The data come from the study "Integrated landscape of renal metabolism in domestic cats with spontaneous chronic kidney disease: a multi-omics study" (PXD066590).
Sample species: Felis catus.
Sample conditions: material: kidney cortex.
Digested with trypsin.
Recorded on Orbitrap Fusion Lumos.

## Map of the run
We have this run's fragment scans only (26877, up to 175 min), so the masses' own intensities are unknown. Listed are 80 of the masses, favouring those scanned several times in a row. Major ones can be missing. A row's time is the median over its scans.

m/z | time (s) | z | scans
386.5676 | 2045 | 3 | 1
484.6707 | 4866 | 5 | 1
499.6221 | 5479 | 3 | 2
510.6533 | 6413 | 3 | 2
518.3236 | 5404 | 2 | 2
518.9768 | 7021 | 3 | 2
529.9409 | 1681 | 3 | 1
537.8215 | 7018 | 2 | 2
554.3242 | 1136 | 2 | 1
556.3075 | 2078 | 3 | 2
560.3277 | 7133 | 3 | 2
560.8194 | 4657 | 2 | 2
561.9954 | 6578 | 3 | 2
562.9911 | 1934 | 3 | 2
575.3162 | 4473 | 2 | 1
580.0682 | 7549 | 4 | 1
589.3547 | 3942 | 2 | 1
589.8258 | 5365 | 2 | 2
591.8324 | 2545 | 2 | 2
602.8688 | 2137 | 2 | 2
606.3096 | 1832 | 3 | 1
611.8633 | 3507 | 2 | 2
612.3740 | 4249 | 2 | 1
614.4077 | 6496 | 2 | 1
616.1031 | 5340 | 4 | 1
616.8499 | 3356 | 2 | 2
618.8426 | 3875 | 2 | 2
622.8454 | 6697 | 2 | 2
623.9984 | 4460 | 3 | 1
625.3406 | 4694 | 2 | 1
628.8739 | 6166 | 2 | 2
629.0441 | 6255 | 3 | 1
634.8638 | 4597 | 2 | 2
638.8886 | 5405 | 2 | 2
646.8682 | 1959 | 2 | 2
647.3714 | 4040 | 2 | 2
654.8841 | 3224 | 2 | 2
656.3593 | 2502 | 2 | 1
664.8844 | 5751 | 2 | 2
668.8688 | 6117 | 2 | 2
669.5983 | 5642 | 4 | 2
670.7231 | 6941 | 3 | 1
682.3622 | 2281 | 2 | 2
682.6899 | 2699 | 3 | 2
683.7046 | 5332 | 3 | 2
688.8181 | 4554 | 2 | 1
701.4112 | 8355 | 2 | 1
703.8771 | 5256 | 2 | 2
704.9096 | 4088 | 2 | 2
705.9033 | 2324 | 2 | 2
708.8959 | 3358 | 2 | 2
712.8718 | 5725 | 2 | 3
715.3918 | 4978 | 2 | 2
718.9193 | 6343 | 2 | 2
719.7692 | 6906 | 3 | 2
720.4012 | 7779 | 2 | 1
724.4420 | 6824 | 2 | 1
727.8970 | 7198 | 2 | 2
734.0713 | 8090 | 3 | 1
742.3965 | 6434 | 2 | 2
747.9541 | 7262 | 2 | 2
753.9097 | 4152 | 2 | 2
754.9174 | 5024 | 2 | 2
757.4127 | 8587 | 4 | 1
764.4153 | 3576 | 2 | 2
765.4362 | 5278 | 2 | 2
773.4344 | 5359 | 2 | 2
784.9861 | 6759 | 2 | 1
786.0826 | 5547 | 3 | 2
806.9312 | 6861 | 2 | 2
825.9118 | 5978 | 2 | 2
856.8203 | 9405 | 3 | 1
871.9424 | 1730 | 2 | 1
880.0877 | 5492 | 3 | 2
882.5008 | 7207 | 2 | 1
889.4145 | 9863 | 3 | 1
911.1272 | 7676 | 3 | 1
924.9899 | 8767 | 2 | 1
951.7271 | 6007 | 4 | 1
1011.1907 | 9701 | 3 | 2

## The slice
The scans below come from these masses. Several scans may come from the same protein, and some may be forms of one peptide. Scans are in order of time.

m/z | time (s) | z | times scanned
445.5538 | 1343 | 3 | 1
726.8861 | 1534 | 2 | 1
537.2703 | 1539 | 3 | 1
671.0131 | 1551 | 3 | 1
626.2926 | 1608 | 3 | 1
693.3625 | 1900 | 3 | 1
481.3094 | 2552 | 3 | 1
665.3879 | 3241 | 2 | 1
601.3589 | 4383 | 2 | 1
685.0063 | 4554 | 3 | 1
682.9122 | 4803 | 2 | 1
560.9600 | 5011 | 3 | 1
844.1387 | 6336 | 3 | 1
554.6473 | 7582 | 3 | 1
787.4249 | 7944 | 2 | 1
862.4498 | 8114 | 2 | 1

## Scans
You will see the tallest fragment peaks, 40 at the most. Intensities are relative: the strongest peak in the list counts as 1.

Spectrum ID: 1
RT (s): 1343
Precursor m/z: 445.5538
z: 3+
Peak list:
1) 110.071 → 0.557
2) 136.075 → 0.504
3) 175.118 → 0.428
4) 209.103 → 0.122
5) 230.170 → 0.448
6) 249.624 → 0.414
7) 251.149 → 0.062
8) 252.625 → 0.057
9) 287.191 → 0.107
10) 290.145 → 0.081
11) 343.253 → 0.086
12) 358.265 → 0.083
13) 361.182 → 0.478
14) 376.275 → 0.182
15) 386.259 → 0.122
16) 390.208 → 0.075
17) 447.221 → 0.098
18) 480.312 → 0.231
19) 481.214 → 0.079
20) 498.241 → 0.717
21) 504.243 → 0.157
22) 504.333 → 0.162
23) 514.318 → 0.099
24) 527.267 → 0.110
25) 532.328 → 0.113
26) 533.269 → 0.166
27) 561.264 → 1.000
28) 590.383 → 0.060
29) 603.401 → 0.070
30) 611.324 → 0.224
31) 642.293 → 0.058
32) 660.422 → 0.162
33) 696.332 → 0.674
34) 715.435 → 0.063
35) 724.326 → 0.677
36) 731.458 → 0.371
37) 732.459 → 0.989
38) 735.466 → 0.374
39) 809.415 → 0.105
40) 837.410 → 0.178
What it could be:
#1 [TMT6plex]-GC[Carbamidomethyl]GGYLHADR	firm, 99%
Ion assignments: 110.071 is Imm-H; 136.075 is Imm-Y; 175.118 is y1; 209.103 is HA internal; 230.170 is cleaved tag; 249.624 is y4++; 251.149 is LH internal; 287.191 is b1; 290.145 is y2; 361.182 is y3; 447.221 is b2; 481.214 is y4-NH3; 498.241 is y4; 504.243 is b3; 533.269 is a4; 561.264 is b4; 611.324 is y5; 696.332 is a5; 724.326 is b5; 809.415 is a6; 837.410 is b6

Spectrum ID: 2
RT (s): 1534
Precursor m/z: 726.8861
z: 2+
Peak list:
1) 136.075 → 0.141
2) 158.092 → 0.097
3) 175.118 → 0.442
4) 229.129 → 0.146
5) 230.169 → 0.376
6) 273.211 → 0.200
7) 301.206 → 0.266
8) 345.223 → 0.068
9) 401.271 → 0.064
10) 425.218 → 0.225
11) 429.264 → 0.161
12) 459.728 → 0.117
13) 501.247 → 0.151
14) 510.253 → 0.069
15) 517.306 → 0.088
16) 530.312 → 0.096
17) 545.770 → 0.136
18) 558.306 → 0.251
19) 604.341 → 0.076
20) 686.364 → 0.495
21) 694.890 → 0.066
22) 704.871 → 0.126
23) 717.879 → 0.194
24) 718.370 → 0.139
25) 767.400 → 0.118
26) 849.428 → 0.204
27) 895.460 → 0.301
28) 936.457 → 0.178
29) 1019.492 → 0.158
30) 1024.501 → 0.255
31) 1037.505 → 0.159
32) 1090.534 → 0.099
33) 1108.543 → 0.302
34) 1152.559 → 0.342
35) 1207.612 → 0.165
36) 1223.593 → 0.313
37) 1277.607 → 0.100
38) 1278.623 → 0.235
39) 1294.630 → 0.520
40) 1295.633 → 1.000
What it could be:
#1 [TMT6plex]-AQEQYSTAVAR	firm, 99%
Ion assignments: 136.075 is Imm-Y; 158.092 is y1-NH3; 175.118 is y1; 229.129 is y2-NH3; 230.169 is cleaved tag; 273.211 is a1; 301.206 is b1; 345.223 is y3; 401.271 is a2; 429.264 is b2; 517.306 is y5; 530.312 is a3; 558.306 is b3; 604.341 is y6; 686.364 is b4; 717.879 is p-H2O++; 718.370 is p-NH3++; 767.400 is y7; 849.428 is b5; 895.460 is y8; 936.457 is b6; 1019.492 is b7-H2O; 1024.501 is y9; 1037.505 is b7; 1090.534 is b8-H2O; 1108.543 is b8; 1152.559 is y10; 1207.612 is b9

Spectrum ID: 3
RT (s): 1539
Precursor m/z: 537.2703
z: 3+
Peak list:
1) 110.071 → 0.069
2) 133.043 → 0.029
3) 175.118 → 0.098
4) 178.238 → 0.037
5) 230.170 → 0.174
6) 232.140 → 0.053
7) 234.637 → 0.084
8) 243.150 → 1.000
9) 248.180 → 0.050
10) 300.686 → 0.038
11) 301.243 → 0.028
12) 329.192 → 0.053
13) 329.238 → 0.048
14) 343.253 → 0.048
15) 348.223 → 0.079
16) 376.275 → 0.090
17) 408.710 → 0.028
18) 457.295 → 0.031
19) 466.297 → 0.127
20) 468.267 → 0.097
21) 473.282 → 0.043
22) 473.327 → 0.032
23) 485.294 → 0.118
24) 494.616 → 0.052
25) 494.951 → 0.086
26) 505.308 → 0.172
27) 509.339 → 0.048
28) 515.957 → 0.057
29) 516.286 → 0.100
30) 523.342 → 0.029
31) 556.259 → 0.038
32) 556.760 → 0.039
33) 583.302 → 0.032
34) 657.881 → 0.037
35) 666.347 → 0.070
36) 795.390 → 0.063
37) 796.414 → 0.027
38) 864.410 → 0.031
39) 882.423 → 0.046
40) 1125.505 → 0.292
What it could be:
#1 [TMT6plex]-LYC[Carbamidomethyl]ESAGDPGRR	firm, 99%
Ion assignments: 133.043 is Imm-C(cam); 175.118 is y1; 230.170 is cleaved tag; 234.637 is y4-NH3++; 243.150 is y4++; 343.253 is b1; 468.267 is y4-NH3; 485.294 is y4; 666.347 is b3; 795.390 is b4; 864.410 is b5-H2O; 882.423 is b5; 1125.505 is b8

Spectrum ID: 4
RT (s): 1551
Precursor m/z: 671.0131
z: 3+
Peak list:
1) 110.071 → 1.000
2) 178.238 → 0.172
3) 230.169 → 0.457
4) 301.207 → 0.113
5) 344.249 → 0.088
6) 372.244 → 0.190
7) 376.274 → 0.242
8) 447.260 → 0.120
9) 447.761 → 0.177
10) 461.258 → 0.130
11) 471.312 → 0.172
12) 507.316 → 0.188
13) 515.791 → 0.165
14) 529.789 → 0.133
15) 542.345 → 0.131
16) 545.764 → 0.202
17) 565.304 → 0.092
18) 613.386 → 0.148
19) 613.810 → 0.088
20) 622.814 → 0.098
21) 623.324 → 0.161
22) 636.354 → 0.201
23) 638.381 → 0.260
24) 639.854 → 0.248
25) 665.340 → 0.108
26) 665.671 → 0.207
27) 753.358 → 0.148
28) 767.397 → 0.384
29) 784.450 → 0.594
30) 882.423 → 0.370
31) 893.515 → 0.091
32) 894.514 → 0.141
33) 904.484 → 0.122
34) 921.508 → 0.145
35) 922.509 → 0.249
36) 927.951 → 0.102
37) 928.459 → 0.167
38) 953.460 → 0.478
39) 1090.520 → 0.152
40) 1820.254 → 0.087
What it could be:
#1 [TMT6plex]-AAVAAGNHHADMEMK[TMT6plex]	firm, 99%
Ion assignments: 110.071 is Imm-H; 230.169 is cleaved tag; 301.207 is b1; 344.249 is a2; 372.244 is b2; 376.274 is y1; 461.258 is b8++; 471.312 is b3; 507.316 is y2; 529.789 is b9++; 542.345 is b4; 545.764 is y7++; 565.304 is b10++; 613.386 is b5; 613.810 is b11-H2O++; 622.814 is b11++; 636.354 is y3; 665.340 is p-NH3+++; 665.671 is p-NH3+++ isotope; 767.397 is y4; 784.450 is b7; 882.423 is y5; 893.515 is a8; 904.484 is b8-NH3; 921.508 is b8; 953.460 is y6; 1090.520 is y7

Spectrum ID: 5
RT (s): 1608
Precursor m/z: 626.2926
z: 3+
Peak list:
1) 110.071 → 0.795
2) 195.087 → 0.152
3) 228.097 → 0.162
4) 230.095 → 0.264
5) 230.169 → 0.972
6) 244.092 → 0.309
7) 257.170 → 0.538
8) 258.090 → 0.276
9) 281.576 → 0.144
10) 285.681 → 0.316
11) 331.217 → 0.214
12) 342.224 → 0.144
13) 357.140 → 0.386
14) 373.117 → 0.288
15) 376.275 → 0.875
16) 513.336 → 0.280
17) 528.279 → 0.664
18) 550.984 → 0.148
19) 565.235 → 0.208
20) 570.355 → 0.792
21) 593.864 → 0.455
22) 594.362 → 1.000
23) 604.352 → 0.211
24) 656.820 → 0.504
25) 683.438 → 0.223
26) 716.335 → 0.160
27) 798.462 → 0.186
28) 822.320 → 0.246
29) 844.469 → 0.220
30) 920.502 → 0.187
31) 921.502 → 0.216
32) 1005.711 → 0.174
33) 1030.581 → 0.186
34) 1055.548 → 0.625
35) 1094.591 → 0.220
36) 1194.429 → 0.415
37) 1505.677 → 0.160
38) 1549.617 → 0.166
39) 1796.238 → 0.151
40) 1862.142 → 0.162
What it could be:
#1 [Acetyl]-ANEAHPC[Carbamidomethyl]PC[Carbamidomethyl]DIGHK[TMT6plex]	firm, 99%
Ion assignments: 110.071 is Imm-H; 195.087 is GH internal; 228.097 is b2; 230.095 is PC[Carbamidomethyl]-CO internal; 230.169 is cleaved tag; 244.092 is NE internal; 257.170 is y2++; 258.090 is PC[Carbamidomethyl] internal; 285.681 is y3++; 342.224 is y4++; 357.140 is b3; 373.117 is PC[Carbamidomethyl]D internal; 376.275 is y1; 513.336 is y2; 528.279 is y7++; 565.235 is b5; 570.355 is y3; 656.820 is y9++; 683.438 is y4; 798.462 is y5; 822.320 is b7; 1055.548 is y7; 1194.429 is b10

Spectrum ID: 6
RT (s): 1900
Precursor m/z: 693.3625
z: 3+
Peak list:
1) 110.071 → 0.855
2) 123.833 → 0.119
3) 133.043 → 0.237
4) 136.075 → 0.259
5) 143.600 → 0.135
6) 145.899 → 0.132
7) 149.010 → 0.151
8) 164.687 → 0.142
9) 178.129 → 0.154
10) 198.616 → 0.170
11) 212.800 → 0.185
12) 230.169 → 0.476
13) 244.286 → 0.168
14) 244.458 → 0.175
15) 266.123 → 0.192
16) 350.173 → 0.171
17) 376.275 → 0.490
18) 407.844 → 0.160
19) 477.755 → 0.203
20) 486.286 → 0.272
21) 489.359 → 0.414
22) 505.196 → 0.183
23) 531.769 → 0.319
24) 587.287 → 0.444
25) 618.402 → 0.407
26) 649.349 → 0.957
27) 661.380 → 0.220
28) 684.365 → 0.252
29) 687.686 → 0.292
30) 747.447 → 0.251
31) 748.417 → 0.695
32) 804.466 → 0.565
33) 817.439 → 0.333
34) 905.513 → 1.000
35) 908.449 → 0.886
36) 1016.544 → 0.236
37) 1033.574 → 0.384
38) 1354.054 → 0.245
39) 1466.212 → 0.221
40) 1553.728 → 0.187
What it could be:
#1 [TMT6plex]-GQAYVC[Carbamidomethyl]HQTGEELK[TMT6plex]	firm, 99%
Ion assignments: 110.071 is Imm-H; 133.043 is Imm-C(cam); 136.075 is Imm-Y; 230.169 is cleaved tag; 266.123 is HQ internal; 376.275 is y1; 486.286 is b3; 489.359 is y2; 587.287 is b8++; 618.402 is y3; 649.349 is b4; 687.686 is p-NH3+++; 747.447 is y4; 748.417 is b5; 804.466 is y5; 905.513 is y6; 908.449 is b6; 1016.544 is y7-NH3; 1033.574 is y7

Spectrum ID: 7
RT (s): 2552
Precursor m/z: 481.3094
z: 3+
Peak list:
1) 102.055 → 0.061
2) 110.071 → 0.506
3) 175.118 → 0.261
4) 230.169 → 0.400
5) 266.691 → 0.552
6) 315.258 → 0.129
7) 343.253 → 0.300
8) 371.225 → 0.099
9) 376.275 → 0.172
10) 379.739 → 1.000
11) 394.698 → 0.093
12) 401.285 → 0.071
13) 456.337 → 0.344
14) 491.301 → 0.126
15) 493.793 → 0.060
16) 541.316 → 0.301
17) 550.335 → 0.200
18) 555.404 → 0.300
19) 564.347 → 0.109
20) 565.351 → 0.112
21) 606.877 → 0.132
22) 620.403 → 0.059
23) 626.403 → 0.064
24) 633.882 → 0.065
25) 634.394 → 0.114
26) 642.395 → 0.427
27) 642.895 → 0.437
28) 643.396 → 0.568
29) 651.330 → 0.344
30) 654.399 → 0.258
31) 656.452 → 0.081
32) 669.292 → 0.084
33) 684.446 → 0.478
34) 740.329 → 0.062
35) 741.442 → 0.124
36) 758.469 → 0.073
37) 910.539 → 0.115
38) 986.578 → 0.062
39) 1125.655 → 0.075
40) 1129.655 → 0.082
What it could be:
#1 [TMT6plex]-IIVEPEK[TMT6plex]R	firm, 98%
Ion assignments: 102.055 is Imm-E; 175.118 is y1; 230.169 is cleaved tag; 266.691 is y2++; 315.258 is a1; 343.253 is b1; 371.225 is y4-NH3++; 379.739 is y4++; 456.337 is b2; 493.793 is y6++; 550.335 is y7++; 555.404 is b3; 643.396 is y3-H2O; 656.452 is a4; 684.446 is b4; 741.442 is y4-NH3; 758.469 is y4; 910.539 is b6; 986.578 is y6

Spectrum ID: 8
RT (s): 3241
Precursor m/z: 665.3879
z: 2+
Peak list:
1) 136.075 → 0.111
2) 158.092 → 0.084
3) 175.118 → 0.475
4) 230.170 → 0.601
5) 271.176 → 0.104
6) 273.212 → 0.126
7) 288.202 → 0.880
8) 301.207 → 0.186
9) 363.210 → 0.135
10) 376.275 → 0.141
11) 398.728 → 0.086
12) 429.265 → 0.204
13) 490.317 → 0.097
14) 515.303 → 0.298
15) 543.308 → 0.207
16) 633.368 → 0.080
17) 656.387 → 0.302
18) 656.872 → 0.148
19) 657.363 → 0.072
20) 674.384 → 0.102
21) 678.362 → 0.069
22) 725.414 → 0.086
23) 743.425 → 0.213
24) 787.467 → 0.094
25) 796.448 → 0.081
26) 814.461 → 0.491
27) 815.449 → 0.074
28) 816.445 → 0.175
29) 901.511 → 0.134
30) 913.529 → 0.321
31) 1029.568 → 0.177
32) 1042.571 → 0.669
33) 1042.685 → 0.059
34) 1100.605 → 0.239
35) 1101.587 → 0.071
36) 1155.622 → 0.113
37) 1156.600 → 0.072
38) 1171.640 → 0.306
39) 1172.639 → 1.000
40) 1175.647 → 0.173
What it could be:
#1 [TMT6plex]-AQNLSAVEIR	firm, 99%
Ion assignments: 158.092 is y1-NH3; 175.118 is y1; 230.170 is cleaved tag; 271.176 is y2-NH3; 273.212 is a1; 288.202 is y2; 301.207 is b1; 429.265 is b2; 543.308 is b3; 656.387 is b4; 656.872 is p-NH3++; 657.363 is p-NH3++ isotope; 674.384 is y6; 725.414 is b5-H2O; 743.425 is b5; 787.467 is y7; 796.448 is b6-H2O; 814.461 is b6; 901.511 is y8; 913.529 is b7; 1029.568 is y9; 1042.571 is b8

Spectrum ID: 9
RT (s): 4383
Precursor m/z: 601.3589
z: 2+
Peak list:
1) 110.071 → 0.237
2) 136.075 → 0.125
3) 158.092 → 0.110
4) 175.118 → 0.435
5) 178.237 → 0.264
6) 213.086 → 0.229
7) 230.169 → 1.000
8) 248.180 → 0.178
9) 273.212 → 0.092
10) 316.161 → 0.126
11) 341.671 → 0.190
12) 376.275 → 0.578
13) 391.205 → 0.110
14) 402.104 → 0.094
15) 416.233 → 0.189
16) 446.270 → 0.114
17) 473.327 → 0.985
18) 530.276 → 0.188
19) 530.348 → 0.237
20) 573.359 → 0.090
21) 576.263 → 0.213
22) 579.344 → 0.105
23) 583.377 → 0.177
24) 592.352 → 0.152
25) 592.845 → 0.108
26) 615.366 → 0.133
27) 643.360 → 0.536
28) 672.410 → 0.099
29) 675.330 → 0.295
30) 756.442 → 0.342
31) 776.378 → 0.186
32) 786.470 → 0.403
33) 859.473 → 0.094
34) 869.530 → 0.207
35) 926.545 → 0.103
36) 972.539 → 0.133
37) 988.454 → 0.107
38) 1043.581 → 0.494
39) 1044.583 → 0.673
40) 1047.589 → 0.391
What it could be:
#1 [TMT6plex]-ADNLILGTR	firm, 99%
Ion assignments: 158.092 is y1-NH3; 175.118 is y1; 230.169 is cleaved tag; 273.212 is a1; 316.161 is y3-NH3; 416.233 is b2; 446.270 is y4; 530.276 is b3; 592.352 is p-H2O++; 592.845 is p-NH3++; 615.366 is a4; 643.360 is b4; 756.442 is b5; 869.530 is b6; 926.545 is b7

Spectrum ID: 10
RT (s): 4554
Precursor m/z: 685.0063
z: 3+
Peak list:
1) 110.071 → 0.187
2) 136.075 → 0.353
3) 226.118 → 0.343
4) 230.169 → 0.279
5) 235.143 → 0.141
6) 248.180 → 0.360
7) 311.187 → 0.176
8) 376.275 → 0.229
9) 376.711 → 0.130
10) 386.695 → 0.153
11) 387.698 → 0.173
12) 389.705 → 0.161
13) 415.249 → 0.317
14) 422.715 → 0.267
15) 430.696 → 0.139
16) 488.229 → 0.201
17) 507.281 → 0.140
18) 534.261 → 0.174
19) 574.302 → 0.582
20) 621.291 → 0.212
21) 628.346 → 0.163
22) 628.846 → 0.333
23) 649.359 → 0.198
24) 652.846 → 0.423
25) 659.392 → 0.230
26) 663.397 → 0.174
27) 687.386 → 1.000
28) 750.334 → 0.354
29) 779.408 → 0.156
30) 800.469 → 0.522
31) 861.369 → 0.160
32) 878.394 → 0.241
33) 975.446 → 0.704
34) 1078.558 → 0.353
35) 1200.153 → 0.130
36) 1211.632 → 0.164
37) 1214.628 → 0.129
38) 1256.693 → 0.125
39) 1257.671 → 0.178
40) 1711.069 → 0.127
What it could be:
#1 [TMT6plex]-ETNLLYDPQESASSNR	firm, 99%
Ion assignments: 136.075 is Imm-Y; 226.118 is PQ internal; 230.169 is cleaved tag; 430.696 is y8-H2O++; 488.229 is y9++; 534.261 is y5; 574.302 is b3; 621.291 is y6; 659.392 is a4; 687.386 is b4; 750.334 is y7; 800.469 is b5; 861.369 is y8-NH3; 878.394 is y8; 975.446 is y9; 1078.558 is b7

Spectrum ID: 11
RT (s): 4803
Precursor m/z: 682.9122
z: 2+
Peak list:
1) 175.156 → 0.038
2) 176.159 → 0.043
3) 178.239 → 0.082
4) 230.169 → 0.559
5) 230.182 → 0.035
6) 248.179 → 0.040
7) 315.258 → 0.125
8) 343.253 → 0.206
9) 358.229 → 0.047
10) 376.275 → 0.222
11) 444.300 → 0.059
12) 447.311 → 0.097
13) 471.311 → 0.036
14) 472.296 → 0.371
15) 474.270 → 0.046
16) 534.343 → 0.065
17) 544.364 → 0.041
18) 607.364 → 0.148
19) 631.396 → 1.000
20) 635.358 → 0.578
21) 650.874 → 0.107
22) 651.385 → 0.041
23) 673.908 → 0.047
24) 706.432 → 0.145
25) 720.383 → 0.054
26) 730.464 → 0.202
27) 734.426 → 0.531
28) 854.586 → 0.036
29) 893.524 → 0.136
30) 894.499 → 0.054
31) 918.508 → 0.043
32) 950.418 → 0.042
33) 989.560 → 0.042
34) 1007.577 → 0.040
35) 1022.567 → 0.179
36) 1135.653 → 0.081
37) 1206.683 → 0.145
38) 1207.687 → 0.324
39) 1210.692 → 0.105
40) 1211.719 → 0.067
What it could be:
#1 [TMT6plex]-LEYVPSAK[TMT6plex]	firm, 99%
Ion assignments: 230.169 is cleaved tag; 315.258 is a1; 343.253 is b1; 376.275 is y1; 444.300 is a2; 447.311 is y2; 472.296 is b2; 534.343 is y3; 607.364 is a3; 631.396 is y4; 635.358 is b3; 673.908 is p-H2O++; 706.432 is a4; 730.464 is y5; 734.426 is b4; 893.524 is y6; 918.508 is b6; 1022.567 is y7

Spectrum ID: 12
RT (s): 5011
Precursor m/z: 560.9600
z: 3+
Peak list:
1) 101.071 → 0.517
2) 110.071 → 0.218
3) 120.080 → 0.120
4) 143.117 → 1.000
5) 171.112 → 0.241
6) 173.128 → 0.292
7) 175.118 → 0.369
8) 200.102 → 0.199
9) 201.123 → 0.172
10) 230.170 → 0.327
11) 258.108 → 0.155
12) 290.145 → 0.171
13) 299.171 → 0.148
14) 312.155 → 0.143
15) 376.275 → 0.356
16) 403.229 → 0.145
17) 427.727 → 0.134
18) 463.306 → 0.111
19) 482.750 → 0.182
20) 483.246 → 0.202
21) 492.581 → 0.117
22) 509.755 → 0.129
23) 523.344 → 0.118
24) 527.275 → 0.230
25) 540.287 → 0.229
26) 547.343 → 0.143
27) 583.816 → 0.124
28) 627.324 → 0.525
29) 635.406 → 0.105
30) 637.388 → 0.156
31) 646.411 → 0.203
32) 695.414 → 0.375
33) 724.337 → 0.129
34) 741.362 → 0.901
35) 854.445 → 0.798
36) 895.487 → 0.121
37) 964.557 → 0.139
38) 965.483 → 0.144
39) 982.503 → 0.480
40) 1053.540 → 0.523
What it could be:
#1 GLQESLAQLNSHLDR	firm, 99%
Ion assignments: 101.071 is Imm-Q; 110.071 is Imm-H; 143.117 is a2; 171.112 is b2; 173.128 is SL-CO internal; 175.118 is y1; 200.102 is AQ internal; 201.123 is SL internal; 258.108 is QE internal; 290.145 is y2; 299.171 is b3; 403.229 is y3; 427.727 is y7++; 482.750 is y8-H2O++; 483.246 is y8-NH3++; 527.275 is y9++; 540.287 is y4; 583.816 is y10++; 627.324 is y5; 724.337 is y6-NH3; 741.362 is y6; 854.445 is y7; 965.483 is y8-NH3; 982.503 is y8; 1053.540 is y9

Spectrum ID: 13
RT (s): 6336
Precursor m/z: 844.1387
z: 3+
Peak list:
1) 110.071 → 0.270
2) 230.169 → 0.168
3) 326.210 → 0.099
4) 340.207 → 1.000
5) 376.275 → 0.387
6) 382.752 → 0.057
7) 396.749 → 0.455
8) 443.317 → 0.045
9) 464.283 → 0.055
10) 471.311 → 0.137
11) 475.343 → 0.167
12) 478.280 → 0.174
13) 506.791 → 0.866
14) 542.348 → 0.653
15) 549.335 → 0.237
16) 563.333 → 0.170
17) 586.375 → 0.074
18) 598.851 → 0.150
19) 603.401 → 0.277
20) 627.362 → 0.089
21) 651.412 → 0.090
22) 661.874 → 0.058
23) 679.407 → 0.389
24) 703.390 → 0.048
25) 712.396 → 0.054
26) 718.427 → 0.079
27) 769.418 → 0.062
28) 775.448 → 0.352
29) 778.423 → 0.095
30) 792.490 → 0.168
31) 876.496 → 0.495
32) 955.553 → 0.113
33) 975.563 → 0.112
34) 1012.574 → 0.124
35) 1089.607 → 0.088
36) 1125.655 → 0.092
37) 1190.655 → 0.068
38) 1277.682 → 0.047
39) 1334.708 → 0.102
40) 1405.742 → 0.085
What it could be:
#1 [TMT6plex]-AGIAHLYGIAGSTNVTGDQVK[TMT6plex]	firm, 99%
Ion assignments: 110.071 is Imm-H; 230.169 is cleaved tag; 340.207 is b5++; 376.275 is y1; 396.749 is b6++; 443.317 is a3; 471.311 is b3; 475.343 is y2; 478.280 is b7++; 506.791 is b8++; 542.348 is b4; 563.333 is b9++; 586.375 is y3-NH3; 598.851 is b10++; 603.401 is y3; 627.362 is b11++; 651.412 is a5; 661.874 is b12-H2O++; 679.407 is b5; 712.396 is b13-H2O++; 718.427 is y4; 769.418 is b14-H2O++; 775.448 is y5; 778.423 is b14++; 792.490 is b6; 876.496 is y6; 955.553 is b7; 975.563 is y7; 1012.574 is b8; 1089.607 is y8; 1125.655 is b9; 1190.655 is y9; 1277.682 is y10; 1334.708 is y11; 1405.742 is y12

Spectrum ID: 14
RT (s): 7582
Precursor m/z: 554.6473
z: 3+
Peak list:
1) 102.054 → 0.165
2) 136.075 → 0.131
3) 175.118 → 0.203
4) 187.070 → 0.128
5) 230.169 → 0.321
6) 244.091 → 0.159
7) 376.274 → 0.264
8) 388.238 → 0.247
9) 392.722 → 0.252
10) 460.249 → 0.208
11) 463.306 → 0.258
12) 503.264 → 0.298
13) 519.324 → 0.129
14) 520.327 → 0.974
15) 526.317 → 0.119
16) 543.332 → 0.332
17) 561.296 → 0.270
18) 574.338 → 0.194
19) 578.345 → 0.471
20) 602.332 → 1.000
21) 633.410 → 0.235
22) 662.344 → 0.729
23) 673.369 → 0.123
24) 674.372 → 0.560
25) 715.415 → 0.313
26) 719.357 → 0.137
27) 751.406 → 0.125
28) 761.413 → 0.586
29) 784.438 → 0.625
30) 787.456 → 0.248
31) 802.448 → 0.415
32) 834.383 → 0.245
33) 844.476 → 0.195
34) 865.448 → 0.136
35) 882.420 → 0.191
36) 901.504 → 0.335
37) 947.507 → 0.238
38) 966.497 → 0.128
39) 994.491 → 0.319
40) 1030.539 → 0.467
What it could be:
#1 [TMT6plex]-DTGVISVVTTGLDR	firm, 99%
Ion assignments: 175.118 is y1; 230.169 is cleaved tag; 460.249 is y4; 503.264 is b3; 561.296 is y5; 574.338 is a4; 602.332 is b4; 662.344 is y6; 715.415 is b5; 761.413 is y7; 784.438 is b6-H2O; 802.448 is b6; 947.507 is y9
Probable second peptide in the scan: [TMT6plex]-AIEMLGGELGSK[TMT6plex] (3+, m/z 554.99): 376.274 is y1; 463.306 is y2; 520.327 is y3; 543.332 is b3; 633.410 is y4; 674.372 is b4; 787.456 is b5; 844.476 is b6; 901.504 is b7; 1030.539 is b8

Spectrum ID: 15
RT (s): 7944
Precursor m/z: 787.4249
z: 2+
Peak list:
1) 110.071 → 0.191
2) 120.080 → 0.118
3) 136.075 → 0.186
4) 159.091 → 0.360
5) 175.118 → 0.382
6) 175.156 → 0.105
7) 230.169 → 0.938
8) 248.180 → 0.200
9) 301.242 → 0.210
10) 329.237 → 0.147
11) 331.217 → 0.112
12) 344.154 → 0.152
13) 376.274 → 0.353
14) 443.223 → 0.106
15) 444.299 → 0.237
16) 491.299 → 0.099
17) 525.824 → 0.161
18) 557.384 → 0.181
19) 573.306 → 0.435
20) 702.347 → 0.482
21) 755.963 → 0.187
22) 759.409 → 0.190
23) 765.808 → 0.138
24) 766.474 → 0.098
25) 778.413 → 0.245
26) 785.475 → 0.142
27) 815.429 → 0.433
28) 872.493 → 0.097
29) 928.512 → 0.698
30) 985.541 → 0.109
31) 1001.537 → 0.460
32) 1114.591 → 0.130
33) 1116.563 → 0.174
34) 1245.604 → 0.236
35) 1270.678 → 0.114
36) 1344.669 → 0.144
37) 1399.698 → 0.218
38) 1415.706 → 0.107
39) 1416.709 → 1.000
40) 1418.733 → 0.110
What it could be:
#1 [TMT6plex]-VEDEILWVGER	firm, 99%
Ion assignments: 159.091 is Imm-W; 175.118 is y1; 230.169 is cleaved tag; 301.242 is a1; 329.237 is b1; 344.154 is y3-NH3; 443.223 is y4-NH3; 573.306 is b3; 702.347 is b4; 759.409 is y6; 778.413 is p-H2O++; 815.429 is b5; 872.493 is y7; 928.512 is b6; 1001.537 is y8; 1114.591 is b7; 1116.563 is y9; 1245.604 is y10; 1270.678 is b9

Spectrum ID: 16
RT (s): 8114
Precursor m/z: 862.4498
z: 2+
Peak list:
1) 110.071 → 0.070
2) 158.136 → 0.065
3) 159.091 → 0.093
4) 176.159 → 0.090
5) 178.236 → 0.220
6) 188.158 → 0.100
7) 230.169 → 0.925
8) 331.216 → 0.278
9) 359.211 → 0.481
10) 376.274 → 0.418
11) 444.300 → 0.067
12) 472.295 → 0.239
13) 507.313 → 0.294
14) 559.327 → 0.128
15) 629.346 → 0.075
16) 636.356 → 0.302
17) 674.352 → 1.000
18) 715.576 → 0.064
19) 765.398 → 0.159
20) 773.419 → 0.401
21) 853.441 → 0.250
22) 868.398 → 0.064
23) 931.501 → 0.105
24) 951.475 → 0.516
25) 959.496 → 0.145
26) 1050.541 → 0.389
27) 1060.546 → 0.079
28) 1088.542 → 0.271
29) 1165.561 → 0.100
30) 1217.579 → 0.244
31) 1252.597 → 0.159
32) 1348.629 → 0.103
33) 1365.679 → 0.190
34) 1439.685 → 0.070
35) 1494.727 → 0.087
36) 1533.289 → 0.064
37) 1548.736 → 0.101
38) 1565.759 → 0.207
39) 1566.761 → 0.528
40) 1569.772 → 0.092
What it could be:
#1 [TMT6plex]-EISDVWEEMK[TMT6plex]	firm, 99%
Ion assignments: 159.091 is Imm-W; 230.169 is cleaved tag; 331.216 is a1; 359.211 is b1; 376.274 is y1; 444.300 is a2; 472.295 is b2; 507.313 is y2; 559.327 is b3; 636.356 is y3; 674.352 is b4; 765.398 is y4; 773.419 is b5; 853.441 is p-H2O++; 931.501 is a6; 951.475 is y5; 959.496 is b6; 1050.541 is y6; 1060.546 is a7; 1088.542 is b7; 1165.561 is y7; 1217.579 is b8; 1252.597 is y8; 1348.629 is b9; 1365.679 is y9

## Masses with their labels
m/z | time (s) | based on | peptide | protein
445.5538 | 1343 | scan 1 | [TMT6plex]-GC[Carbamidomethyl]GGYLHADR | CUBN
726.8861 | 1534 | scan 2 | [TMT6plex]-AQEQYSTAVAR | ITIH4
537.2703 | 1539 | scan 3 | [TMT6plex]-LYC[Carbamidomethyl]ESAGDPGRR | IARS2
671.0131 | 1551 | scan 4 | [TMT6plex]-AAVAAGNHHADMEMK[TMT6plex] | FKBP4
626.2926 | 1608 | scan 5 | [Acetyl]-ANEAHPC[Carbamidomethyl]PC[Carbamidomethyl]DIGHK[TMT6plex] | CMBL
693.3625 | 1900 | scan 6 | [TMT6plex]-GQAYVC[Carbamidomethyl]HQTGEELK[TMT6plex] | QARS1
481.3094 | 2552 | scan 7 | [TMT6plex]-IIVEPEK[TMT6plex]R | FBP1
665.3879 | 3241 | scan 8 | [TMT6plex]-AQNLSAVEIR | IARS2
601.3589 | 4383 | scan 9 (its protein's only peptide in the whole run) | [TMT6plex]-ADNLILGTR | ISYNA1 (rests on one peptide)
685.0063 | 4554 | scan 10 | [TMT6plex]-ETNLLYDPQESASSNR | ENPEP
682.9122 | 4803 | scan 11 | [TMT6plex]-LEYVPSAK[TMT6plex] | MVP
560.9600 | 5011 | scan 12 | GLQESLAQLNSHLDR | APOA4
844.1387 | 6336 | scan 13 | [TMT6plex]-AGIAHLYGIAGSTNVTGDQVK[TMT6plex] | FBP1
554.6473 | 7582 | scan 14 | [TMT6plex]-DTGVISVVTTGLDR | CDH1
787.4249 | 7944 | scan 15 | [TMT6plex]-VEDEILWVGER | SPTBN1
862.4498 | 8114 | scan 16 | [TMT6plex]-EISDVWEEMK[TMT6plex] | SPTBN1

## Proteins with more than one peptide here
- Scans 3 and 8: 2 peptides of isoleucine--tRNA ligase (IARS2, A0ABI7W322). These scans cover residues 172-181 and 833-844 of its 1040 residues.
- Scans 7 and 13: 2 peptides of Fructose-1,6-bisphosphatase 1 (FBP1, A0ABI7WF20). These scans cover residues 52-72 and 104-111 of its 338 residues.
- Scans 15 and 16: 2 peptides of Spectrin beta chain (SPTBN1, A0ABI7VRP5). These scans cover residues 1026-1035 and 1481-1491 of its 2351 residues.